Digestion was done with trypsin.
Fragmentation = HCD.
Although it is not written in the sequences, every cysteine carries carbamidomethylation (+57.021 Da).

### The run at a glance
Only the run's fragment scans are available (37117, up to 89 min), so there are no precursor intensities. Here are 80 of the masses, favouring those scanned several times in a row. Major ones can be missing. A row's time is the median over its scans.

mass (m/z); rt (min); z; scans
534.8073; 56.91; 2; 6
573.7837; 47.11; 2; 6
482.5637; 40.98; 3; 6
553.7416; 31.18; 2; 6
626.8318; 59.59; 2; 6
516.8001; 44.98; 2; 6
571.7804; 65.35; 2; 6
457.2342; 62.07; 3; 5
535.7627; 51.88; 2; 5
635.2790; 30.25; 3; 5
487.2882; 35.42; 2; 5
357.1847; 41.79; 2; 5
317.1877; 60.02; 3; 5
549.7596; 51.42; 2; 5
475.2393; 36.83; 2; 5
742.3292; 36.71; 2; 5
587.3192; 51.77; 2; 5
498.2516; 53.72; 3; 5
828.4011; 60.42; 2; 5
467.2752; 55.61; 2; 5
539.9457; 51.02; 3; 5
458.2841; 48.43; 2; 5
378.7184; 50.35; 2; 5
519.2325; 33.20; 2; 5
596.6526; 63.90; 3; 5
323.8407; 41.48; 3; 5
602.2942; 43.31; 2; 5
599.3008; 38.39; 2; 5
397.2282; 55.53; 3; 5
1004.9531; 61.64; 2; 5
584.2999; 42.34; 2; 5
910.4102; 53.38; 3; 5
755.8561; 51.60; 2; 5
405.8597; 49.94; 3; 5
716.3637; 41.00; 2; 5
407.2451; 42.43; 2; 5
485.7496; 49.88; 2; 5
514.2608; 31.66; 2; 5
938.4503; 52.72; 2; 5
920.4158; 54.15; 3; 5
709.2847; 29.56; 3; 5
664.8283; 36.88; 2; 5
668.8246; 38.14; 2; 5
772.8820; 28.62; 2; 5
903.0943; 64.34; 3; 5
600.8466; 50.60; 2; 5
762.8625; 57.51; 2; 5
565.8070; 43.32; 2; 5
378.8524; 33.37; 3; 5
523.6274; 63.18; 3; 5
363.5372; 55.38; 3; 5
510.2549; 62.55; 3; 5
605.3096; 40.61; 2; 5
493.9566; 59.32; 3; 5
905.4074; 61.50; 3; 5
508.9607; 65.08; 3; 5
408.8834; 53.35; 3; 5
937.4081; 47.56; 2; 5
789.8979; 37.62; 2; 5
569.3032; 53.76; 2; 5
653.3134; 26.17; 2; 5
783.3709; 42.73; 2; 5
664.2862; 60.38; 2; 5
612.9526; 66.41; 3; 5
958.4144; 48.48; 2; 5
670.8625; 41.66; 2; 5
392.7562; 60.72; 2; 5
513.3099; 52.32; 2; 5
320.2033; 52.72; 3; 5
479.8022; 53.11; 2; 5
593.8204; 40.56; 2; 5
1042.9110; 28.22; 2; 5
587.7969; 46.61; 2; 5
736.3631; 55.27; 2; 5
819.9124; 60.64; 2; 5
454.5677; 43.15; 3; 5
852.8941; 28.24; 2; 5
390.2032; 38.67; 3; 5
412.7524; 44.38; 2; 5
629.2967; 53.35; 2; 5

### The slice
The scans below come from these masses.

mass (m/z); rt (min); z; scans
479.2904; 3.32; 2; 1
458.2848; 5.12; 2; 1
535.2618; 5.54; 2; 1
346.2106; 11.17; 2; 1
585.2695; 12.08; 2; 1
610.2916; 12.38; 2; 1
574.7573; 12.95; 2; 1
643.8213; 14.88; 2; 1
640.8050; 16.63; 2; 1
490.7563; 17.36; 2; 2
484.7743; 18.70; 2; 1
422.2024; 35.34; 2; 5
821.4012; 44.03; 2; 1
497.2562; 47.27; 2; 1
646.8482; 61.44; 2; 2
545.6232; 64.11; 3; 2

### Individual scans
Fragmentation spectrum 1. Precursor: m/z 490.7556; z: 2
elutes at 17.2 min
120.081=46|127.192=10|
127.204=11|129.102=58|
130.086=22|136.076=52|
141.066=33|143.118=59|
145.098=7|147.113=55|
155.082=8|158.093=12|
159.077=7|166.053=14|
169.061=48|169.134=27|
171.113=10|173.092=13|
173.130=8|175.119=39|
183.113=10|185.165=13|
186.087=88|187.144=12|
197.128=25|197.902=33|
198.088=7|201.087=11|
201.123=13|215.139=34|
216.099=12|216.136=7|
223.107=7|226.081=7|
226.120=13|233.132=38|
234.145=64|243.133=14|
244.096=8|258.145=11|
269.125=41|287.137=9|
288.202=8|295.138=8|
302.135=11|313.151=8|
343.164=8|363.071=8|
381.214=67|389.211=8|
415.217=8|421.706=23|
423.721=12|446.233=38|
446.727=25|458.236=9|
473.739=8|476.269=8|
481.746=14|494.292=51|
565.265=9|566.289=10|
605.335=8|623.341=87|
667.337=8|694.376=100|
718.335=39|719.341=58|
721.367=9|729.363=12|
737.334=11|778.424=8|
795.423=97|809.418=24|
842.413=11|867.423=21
Peaks accounted for:
y1 147.113
y2 234.145
y3 381.214
y5 623.341
y6 694.376
y7 795.423
b2 186.087
b3 287.137
y1-18 129.102
y1-17 130.086
y2-18 216.136
y5-18 605.335
y7-18(2+) 389.211
y8-18(2+) 446.233
y8-17(2+) 446.727
b2-17 169.061
b3-18 269.125
b7-18 729.363
a2 158.093
internal TA-28 145.098
internal TA-18 155.082
internal TA 173.092
internal NT-18 198.088
internal AE 201.087
internal EI-28 215.139
internal NT 216.099
internal EI 243.133
internal TAE 302.135
internal TAEI 415.217
immonium F 120.081
Putative peptide: ANTAEIFSK (99%)

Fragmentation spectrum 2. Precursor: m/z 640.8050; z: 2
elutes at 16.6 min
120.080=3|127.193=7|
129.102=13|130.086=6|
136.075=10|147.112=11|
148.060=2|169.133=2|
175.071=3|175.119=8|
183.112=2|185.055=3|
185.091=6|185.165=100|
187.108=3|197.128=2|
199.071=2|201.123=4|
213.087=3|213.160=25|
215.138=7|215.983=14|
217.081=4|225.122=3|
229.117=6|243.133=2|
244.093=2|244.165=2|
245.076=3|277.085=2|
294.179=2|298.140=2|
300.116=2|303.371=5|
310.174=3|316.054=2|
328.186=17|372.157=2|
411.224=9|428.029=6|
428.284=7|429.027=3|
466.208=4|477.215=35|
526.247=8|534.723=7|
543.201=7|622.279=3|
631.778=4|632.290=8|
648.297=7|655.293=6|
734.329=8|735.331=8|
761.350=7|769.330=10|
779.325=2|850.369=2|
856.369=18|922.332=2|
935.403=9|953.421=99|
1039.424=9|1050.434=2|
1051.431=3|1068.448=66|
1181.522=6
Peaks accounted for:
y1 147.112
y2 310.174
y3 411.224
y4 526.247
y5 655.293
y6 769.330
y7 856.369
y8 953.421
y8(2+) 477.215
y9 1068.448
y9(2+) 534.723
y10 1181.522
b2 213.160
b3 328.186
y1-18 129.102
y1-17 130.086
y8-18 935.403
y9-18 1050.434
y9-17 1051.431
a2 185.165
p-17(2+) 632.290
internal PS 185.091
internal N[+0.9840]T-18 199.071
internal ID-28 201.123
internal DP 213.087
internal N[+0.9840]T 217.081
internal ID 229.117
internal NE 244.093
internal EN[+0.9840] 245.076
internal PSNEN[+0.9840] 543.201
immonium Y 136.075
Putative peptide: VIDPSNEN[+0.9840]TYK (99%)

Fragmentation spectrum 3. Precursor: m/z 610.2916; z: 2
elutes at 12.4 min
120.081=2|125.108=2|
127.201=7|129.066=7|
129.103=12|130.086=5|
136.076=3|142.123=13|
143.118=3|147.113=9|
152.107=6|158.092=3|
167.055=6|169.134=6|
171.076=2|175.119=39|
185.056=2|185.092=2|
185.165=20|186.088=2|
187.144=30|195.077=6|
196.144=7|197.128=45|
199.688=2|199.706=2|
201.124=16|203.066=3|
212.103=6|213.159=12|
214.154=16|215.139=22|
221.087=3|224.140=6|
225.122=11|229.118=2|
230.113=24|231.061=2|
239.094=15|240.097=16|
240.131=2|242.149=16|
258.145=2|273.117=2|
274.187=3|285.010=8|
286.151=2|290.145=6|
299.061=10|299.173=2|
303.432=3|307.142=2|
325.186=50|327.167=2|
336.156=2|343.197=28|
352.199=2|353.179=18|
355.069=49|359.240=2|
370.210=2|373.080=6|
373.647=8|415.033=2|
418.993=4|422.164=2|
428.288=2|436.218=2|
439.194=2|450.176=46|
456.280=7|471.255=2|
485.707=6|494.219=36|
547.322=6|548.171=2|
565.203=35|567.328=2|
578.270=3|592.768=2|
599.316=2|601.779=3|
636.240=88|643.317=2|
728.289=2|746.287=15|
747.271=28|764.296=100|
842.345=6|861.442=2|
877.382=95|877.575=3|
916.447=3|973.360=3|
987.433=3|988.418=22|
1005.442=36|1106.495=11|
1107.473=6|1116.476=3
Peaks accounted for:
y1 175.119
y2 290.145
y3 450.176
y4 565.203
y5 636.240
y6 764.296
y7 877.382
y7(2+) 439.194
y8 1005.442
y9 1106.495
b2 215.139
b3 343.197
b4 456.280
y1-17 158.092
y2-17 273.117
y4-17 548.171
y6-18 746.287
y6-17 747.271
y6-18(2+) 373.647
y8-18 987.433
y8-17 988.418
y8-18(2+) 494.219
b2-18 197.128
b3-18 325.186
a2 187.144
a4 428.288
p-17(2+) 601.779
internal TQ-18 212.103
internal QL-28 214.154
internal TQ 230.113
internal QL 242.149
internal QLQ 370.210
internal TQLQ 471.255
Putative peptide: LTQLQADCDR (99%)

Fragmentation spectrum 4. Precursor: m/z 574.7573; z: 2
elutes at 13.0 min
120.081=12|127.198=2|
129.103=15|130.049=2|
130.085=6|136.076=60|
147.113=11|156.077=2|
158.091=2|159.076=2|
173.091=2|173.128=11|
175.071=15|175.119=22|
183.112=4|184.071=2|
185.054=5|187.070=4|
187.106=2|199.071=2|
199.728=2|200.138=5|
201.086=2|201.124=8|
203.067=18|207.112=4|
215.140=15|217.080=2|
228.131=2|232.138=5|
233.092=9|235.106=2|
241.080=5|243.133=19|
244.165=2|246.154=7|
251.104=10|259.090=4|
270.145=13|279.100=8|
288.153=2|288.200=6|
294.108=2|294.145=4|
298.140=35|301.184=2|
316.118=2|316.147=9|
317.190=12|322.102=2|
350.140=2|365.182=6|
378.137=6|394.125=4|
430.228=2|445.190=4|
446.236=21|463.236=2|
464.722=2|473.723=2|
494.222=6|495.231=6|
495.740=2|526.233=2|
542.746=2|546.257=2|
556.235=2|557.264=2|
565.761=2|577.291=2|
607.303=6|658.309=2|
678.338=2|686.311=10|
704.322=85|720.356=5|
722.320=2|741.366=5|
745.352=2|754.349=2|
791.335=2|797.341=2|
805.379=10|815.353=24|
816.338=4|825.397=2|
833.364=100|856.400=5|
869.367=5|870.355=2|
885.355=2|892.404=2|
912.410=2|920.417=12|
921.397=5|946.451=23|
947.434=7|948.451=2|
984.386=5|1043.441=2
Peaks accounted for:
y1 175.119
y2 246.154
y3 317.190
y4 446.236
y6 704.322
y7 833.364
y8 946.451
y8(2+) 473.723
b2 203.067
b3 316.147
b4 445.190
y1-17 158.091
y5-18 557.264
y6-18 686.311
y7-18 815.353
y7-17 816.338
y8-18(2+) 464.722
b2-18 185.054
b3-18 298.140
b8-18 885.355
a2 175.071
a3 288.153
p-18(2+) 565.761
internal EA-28 173.091
internal SL-28 173.128
internal SL-18 183.112
internal EA 201.086
internal SL 201.124
internal LE-28 215.140
internal EE-18 241.080
internal LE 243.133
internal EE 259.090
Putative peptide: DSLEEEEAAR (99%)

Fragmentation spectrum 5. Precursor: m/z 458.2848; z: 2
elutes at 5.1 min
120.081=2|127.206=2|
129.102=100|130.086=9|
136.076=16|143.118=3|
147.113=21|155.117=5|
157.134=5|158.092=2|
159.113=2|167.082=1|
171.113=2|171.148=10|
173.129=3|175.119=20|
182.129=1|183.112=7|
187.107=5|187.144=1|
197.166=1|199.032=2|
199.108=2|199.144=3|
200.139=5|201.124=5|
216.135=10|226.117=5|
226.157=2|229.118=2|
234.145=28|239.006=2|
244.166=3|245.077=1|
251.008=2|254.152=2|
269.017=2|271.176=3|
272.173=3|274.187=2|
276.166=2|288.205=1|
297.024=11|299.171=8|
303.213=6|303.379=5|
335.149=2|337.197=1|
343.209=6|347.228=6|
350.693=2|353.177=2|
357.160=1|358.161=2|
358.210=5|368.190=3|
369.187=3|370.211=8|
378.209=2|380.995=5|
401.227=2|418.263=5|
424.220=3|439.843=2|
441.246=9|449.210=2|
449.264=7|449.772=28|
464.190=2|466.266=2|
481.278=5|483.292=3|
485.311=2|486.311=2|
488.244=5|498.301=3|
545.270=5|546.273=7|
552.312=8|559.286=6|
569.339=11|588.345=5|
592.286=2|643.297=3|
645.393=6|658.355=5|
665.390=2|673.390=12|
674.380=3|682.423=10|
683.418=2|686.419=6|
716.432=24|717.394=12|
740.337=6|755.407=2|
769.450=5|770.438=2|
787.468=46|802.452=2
Peaks accounted for:
y1 147.113
y2 234.145
y3 347.228
y4 418.263
y6 645.393
y7 716.432
y8 787.468
b2 200.139
b3 271.176
b5 498.301
b6 569.339
b7 682.423
b8 769.450
y1-18 129.102
y1-17 130.086
y2-18 216.135
y4-17(2+) 201.124
y8-17 770.438
b2-18 182.129
b2-17 183.112
b3-17 254.152
b4-17 368.190
b5-17 481.278
b6-17 552.312
b6-18(2+) 276.166
p-17(2+) 449.772
internal ANL 299.171
internal AANL 370.211
Putative peptide: KAANLAISK (99%)

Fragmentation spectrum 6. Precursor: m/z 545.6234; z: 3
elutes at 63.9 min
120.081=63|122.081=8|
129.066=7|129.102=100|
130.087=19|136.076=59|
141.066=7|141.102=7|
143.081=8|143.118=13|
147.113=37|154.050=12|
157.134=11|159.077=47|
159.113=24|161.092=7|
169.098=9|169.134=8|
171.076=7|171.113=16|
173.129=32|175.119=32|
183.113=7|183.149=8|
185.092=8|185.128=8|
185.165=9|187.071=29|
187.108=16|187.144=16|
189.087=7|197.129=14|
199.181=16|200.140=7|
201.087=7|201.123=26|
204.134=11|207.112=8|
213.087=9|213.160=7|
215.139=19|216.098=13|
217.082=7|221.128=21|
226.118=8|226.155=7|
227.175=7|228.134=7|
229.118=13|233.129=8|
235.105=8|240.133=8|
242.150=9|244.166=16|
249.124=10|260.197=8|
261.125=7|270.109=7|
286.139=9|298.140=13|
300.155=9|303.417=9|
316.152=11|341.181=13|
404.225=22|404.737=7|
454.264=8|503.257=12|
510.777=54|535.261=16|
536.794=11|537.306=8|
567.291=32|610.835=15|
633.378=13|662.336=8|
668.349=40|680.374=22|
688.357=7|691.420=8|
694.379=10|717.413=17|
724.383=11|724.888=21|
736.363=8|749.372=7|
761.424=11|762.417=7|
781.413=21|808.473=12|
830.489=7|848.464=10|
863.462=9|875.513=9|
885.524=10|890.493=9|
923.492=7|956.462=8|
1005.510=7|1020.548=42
Peaks accounted for:
y1 175.119
y4 404.225
y5 567.291
y6 680.374
y7 808.473
y7(2+) 404.737
y8 923.492
y9 1020.548
y9(2+) 510.777
y11(2+) 610.835
y12(2+) 668.349
y13(2+) 724.888
b2 187.071
b3 300.155
a2 159.077
internal IDS-18 298.140
internal IDS 316.152
internal PDK 341.181
internal LPDK 454.264
immonium Y 136.076
Putative peptide: DAIDSLPDKLYGATR (90%)

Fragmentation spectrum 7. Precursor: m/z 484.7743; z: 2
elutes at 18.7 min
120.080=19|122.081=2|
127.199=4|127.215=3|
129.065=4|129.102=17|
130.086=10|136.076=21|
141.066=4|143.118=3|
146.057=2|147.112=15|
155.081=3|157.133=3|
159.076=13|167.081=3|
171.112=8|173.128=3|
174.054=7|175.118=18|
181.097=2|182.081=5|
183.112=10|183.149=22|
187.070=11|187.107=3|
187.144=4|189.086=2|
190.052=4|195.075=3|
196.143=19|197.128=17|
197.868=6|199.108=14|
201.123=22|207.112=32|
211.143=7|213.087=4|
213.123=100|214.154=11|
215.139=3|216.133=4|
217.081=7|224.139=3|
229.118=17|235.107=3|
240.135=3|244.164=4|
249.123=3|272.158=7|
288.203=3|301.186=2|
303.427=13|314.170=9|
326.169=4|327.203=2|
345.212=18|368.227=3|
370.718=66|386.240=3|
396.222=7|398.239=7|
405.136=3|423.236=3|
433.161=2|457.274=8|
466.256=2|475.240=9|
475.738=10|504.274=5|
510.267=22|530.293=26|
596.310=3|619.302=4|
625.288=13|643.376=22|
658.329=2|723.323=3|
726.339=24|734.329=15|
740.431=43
Peaks accounted for:
y1 147.112
y3 345.212
y5 530.293
y6 643.376
y7 740.431
y7(2+) 370.718
b2 229.118
b3 326.169
y1-18 129.102
y1-17 130.086
y3-18 327.203
a2 201.123
internal PLGQ 396.222
Putative peptide: IDPLGQPTK (95%)

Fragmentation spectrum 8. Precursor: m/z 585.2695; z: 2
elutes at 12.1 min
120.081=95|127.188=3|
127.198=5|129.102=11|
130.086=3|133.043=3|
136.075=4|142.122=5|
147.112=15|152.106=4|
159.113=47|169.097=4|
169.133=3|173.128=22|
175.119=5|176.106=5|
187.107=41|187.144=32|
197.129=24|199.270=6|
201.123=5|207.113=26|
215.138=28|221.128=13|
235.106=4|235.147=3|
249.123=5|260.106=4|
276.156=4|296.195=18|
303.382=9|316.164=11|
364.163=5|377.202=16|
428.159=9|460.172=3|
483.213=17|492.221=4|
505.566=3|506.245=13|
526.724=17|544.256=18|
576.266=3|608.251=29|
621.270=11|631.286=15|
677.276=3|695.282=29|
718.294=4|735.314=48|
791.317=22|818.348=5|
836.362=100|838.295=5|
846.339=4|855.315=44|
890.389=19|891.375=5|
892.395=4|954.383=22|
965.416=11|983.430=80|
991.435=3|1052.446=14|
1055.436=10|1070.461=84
Peaks accounted for:
y1 147.112
y2 276.156
y3 377.202
y4 506.245
y5 621.270
y6 735.314
y7 836.362
y8 983.430
y8(2+) 492.221
y9 1070.461
b2 187.107
y1-18 129.102
y1-17 130.086
y6-17 718.294
y7-18 818.348
y8-18 965.416
y8-18(2+) 483.213
y9-18 1052.446
y9-18(2+) 526.724
b2-18 169.097
b3-18 316.164
a2 159.113
p-18(2+) 576.266
internal SF-28 207.113
internal FT-28 221.128
internal SF 235.106
internal FT 249.123
immonium F 120.081
Putative peptide: VSFTNDETEK (99%)

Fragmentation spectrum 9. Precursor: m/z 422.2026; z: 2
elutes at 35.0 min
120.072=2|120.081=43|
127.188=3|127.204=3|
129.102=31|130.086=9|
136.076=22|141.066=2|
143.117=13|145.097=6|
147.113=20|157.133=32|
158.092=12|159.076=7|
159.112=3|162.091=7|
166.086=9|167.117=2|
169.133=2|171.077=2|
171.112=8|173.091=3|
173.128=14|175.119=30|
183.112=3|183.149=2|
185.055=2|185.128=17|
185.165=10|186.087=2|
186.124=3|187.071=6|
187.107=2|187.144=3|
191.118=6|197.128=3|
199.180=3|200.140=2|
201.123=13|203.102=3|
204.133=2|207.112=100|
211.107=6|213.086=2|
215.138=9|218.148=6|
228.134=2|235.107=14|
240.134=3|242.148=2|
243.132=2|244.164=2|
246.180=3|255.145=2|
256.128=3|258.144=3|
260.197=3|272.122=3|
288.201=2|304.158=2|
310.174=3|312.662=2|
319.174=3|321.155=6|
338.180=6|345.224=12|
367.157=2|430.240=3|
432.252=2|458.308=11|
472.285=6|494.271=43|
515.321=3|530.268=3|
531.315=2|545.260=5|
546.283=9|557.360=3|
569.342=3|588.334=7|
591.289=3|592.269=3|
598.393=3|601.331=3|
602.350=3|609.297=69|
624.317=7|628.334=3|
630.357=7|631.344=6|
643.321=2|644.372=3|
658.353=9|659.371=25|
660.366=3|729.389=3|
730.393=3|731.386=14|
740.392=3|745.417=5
Peaks accounted for:
y1 175.119
y2 338.180
y4 494.271
y5 609.297
b2 235.107
y1-17 158.092
y2-17 321.155
y5-18 591.289
y5-17 592.269
a2 207.112
internal DGV 272.122
immonium F 120.081
immonium Y 136.076
Putative peptide: SFDGVYR (85%) / other (15%)

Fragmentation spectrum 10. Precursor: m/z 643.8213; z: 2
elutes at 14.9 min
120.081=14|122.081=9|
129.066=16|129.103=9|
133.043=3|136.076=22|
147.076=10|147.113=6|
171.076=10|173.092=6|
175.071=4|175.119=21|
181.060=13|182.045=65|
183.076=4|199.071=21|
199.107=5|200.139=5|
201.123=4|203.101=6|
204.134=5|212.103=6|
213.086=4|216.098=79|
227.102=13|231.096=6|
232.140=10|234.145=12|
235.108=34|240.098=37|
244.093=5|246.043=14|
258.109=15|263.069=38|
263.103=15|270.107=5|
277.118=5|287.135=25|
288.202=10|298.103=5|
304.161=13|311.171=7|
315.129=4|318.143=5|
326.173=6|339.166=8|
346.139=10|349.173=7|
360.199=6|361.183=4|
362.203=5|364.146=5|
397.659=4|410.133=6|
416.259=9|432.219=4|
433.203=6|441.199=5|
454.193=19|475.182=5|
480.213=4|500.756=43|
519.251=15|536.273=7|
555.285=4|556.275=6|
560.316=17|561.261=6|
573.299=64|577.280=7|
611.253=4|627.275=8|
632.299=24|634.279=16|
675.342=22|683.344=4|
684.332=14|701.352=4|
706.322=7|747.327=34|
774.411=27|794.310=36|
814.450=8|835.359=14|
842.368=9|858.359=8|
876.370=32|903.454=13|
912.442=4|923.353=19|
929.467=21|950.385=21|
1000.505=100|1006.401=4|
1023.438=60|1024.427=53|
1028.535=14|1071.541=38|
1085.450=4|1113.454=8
Peaks accounted for:
y1 175.119
y3 360.199
y5 560.316
y6 675.342
y7 774.411
y8 903.454
y9 1000.505
y9(2+) 500.756
y10 1071.541
y10(2+) 536.273
b2 216.098
b3 287.135
b2-17 199.071
b3-17 270.107
internal PEV 326.173
internal PEVD 441.199
Putative peptide: SQAPEVDTVANR (99%)

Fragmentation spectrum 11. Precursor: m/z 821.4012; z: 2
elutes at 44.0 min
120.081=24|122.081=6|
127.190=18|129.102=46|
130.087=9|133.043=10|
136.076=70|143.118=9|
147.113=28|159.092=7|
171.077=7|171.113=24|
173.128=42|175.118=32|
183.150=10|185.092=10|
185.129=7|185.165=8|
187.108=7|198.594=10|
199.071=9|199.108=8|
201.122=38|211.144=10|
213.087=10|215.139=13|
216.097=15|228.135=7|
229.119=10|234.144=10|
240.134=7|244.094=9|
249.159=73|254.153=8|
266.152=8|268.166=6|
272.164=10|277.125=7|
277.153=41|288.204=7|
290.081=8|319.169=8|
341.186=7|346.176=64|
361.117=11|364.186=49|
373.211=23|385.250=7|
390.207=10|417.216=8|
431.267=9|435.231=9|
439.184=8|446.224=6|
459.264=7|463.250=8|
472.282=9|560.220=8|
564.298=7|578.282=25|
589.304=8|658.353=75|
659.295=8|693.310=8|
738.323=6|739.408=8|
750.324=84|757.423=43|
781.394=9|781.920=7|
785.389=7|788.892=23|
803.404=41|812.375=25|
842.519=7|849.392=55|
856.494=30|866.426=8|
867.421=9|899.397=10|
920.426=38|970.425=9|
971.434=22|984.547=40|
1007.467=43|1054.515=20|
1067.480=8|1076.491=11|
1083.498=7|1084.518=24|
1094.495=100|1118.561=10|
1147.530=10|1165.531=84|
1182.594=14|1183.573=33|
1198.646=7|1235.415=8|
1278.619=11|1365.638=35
Peaks accounted for:
y1 147.113
y2 234.144
y4 463.250
y5 578.282
y6 693.310
y7 750.324
y8 849.392
y9 920.426
y10 1007.467
y11 1094.495
y12 1165.531
y13 1278.619
y14 1365.638
b2 277.153
b3 364.186
y1-18 129.102
y1-17 130.087
y4-17 446.224
y11-18 1076.491
y12-18 1147.530
b3-18 346.176
b4-18 459.264
a2 249.159
internal AV-28 143.118
internal AV 171.113
internal SI-28 173.128
internal IA 185.129
internal SI 201.122
internal DQ-28 216.097
internal AVG 228.135
internal DQ 244.094
immonium Y 136.076
Putative peptide: LYSIASSAVGDDQTSK (99%)

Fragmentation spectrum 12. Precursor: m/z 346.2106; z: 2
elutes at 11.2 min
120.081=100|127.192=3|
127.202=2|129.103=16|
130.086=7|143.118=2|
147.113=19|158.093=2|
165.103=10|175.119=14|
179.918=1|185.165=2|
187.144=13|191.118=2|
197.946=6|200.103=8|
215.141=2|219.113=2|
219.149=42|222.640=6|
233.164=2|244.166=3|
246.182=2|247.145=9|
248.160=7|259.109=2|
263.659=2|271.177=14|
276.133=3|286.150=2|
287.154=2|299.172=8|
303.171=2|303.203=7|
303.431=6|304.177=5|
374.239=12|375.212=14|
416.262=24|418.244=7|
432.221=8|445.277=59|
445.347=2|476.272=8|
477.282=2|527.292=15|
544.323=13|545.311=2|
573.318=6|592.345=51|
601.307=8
Peaks accounted for:
y1 147.113
y2 246.182
y3 303.203
y4 374.239
y5 445.277
y6 592.345
b2 247.145
b6 545.311
y1-18 129.103
y1-17 130.086
b6-18 527.292
a2 219.149
internal FA-28 191.118
internal AAG 200.103
internal FA 219.113
internal AAGV 299.172
immonium F 120.081
Putative peptide: VFAAGVK (99%)

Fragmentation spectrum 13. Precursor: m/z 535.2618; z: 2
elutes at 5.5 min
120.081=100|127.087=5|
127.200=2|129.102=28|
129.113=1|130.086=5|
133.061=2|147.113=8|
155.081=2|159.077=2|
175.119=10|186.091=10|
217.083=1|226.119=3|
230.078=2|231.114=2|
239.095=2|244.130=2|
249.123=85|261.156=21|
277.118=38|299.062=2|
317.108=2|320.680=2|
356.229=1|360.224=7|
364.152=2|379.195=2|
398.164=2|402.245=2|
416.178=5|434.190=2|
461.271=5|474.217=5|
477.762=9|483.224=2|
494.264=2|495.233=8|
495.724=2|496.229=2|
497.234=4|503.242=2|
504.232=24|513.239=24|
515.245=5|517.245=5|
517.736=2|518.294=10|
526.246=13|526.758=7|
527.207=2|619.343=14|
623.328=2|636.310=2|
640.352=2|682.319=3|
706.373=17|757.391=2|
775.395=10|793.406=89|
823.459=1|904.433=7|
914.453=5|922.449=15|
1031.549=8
Peaks accounted for:
y1 147.113
y2 261.156
y3 360.224
y4 461.271
y5 518.294
y6 619.343
y7 706.373
y8 793.406
y9 922.449
b2 277.118
b3 364.152
y1-18 129.102
y1-17 130.086
y2-17 244.130
y8-18 775.395
y9-18 904.433
a2 249.123
internal TG 159.077
internal ES 217.083
immonium F 120.081
Putative peptide: FESSTGTVNK (99%)

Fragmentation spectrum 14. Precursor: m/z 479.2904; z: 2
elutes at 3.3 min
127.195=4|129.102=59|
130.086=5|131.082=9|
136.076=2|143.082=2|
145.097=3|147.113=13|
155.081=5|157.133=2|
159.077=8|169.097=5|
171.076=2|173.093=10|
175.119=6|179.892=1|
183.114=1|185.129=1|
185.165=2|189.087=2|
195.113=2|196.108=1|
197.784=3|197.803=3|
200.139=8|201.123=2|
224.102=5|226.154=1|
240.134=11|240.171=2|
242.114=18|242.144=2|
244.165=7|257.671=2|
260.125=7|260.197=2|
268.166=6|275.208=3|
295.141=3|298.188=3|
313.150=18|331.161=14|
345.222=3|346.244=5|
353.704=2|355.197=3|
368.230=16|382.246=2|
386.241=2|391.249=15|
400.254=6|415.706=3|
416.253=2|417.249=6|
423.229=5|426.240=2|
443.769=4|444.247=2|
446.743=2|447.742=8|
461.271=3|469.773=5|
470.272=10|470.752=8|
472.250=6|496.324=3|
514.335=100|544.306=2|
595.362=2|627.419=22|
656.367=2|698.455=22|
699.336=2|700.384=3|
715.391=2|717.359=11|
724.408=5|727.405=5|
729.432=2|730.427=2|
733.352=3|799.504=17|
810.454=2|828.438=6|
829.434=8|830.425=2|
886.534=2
Peaks accounted for:
y1 147.113
y2 275.208
y3 346.244
y5 514.335
y5(2+) 257.671
y6 627.419
y7 698.455
y8 799.504
y8(2+) 400.254
y9 886.534
y9(2+) 443.769
b2 159.077
b3 260.125
b4 331.161
b5 444.247
y1-18 129.102
y1-17 130.086
y8-18(2+) 391.249
b3-18 242.114
b4-18 313.150
a2 131.082
a5 416.253
internal AA 143.082
internal TA-28 145.097
internal TA-18 155.081
internal AI-28 157.133
internal PA 169.097
internal ST-18 171.076
internal TA 173.093
internal AI 185.129
internal ST 189.087
internal AK 200.139
internal PAA 240.134
internal PAAK 368.230
Putative peptide: ASTAIPAAKK (99%)

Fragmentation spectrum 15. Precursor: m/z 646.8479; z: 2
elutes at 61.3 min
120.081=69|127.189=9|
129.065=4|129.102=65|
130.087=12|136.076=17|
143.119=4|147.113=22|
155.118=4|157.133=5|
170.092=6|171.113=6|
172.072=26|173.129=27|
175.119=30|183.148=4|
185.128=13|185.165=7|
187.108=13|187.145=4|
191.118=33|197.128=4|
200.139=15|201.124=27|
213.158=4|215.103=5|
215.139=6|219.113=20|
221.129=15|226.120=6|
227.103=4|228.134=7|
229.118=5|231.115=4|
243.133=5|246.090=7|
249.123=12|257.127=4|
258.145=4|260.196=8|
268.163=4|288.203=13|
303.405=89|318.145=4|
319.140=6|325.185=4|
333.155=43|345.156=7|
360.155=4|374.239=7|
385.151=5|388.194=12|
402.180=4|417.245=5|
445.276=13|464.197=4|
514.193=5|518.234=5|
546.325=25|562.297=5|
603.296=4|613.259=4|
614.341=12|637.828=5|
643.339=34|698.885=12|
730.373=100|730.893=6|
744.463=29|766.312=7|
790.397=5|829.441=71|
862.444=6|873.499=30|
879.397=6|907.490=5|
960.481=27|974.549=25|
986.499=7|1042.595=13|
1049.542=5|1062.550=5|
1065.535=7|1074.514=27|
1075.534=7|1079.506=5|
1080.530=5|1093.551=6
Peaks accounted for:
y1 147.113
y2 260.196
y3 374.239
y4 445.276
y5 546.325
y7 744.463
y8 873.499
y9 974.549
b2 172.072
b3 319.140
y1-18 129.102
y1-17 130.087
b4-18 402.180
immonium F 120.081
Putative peptide: GNFTEVVTANLK (99%)

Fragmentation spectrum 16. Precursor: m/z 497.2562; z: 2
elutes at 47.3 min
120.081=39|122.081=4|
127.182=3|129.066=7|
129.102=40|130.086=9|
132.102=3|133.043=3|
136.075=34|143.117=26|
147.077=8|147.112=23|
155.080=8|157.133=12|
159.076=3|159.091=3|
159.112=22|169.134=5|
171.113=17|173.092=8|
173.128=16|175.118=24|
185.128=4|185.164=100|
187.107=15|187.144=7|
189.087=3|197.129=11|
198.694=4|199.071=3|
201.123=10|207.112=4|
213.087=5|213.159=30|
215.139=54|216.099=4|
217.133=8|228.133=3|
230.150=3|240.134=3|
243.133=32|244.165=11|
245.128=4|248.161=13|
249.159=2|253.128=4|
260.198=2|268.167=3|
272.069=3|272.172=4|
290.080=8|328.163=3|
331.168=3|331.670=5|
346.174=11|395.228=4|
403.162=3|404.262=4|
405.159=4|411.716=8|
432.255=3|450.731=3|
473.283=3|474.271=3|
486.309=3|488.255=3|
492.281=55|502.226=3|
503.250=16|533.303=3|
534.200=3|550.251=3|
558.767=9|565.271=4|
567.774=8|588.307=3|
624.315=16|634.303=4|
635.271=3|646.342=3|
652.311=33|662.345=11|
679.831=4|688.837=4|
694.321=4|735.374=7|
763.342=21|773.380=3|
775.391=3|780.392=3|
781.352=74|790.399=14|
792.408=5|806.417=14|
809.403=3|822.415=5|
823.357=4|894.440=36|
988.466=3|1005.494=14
Peaks accounted for:
y1 147.112
y2 248.161
y3 395.228
y4 492.281
y5 652.311
y6 781.352
y7 894.440
b2 213.159
y1-18 129.102
y1-17 130.086
y2-18 230.150
y4-18 474.271
y5-18 634.303
y6-18 763.342
a2 185.164
p-18(2+) 488.255
internal PFT-18 328.163
internal PFT 346.174
internal LEC 403.162
internal CPF 405.159
internal ECPF 534.200
immonium F 120.081
immonium C(cam) 133.043
Putative peptide: VLECPFTK (99%)
Looks chimeric with: LELESQQEETKR (3+, m/z 497.26): y1 175.118, b2 243.133, y3 404.262, y4 533.303, y5 662.345, y6 790.399, y8 1005.494

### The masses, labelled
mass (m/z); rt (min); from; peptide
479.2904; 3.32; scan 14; ASTAIPAAKK
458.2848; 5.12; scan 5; KAANLAISK
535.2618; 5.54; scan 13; FESSTGTVNK
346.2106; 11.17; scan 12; VFAAGVK
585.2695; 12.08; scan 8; VSFTNDETEK
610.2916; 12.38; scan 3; LTQLQADCDR
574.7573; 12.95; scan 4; DSLEEEEAAR
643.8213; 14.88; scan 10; SQAPEVDTVANR
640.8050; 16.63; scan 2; VIDPSNEN[+0.9840]TYK
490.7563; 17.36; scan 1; ANTAEIFSK
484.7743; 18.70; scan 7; IDPLGQPTK
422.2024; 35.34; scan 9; SFDGVYR
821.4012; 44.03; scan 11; LYSIASSAVGDDQTSK
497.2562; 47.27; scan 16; VLECPFTK
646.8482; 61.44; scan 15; GNFTEVVTANLK
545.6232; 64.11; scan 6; DAIDSLPDKLYGATR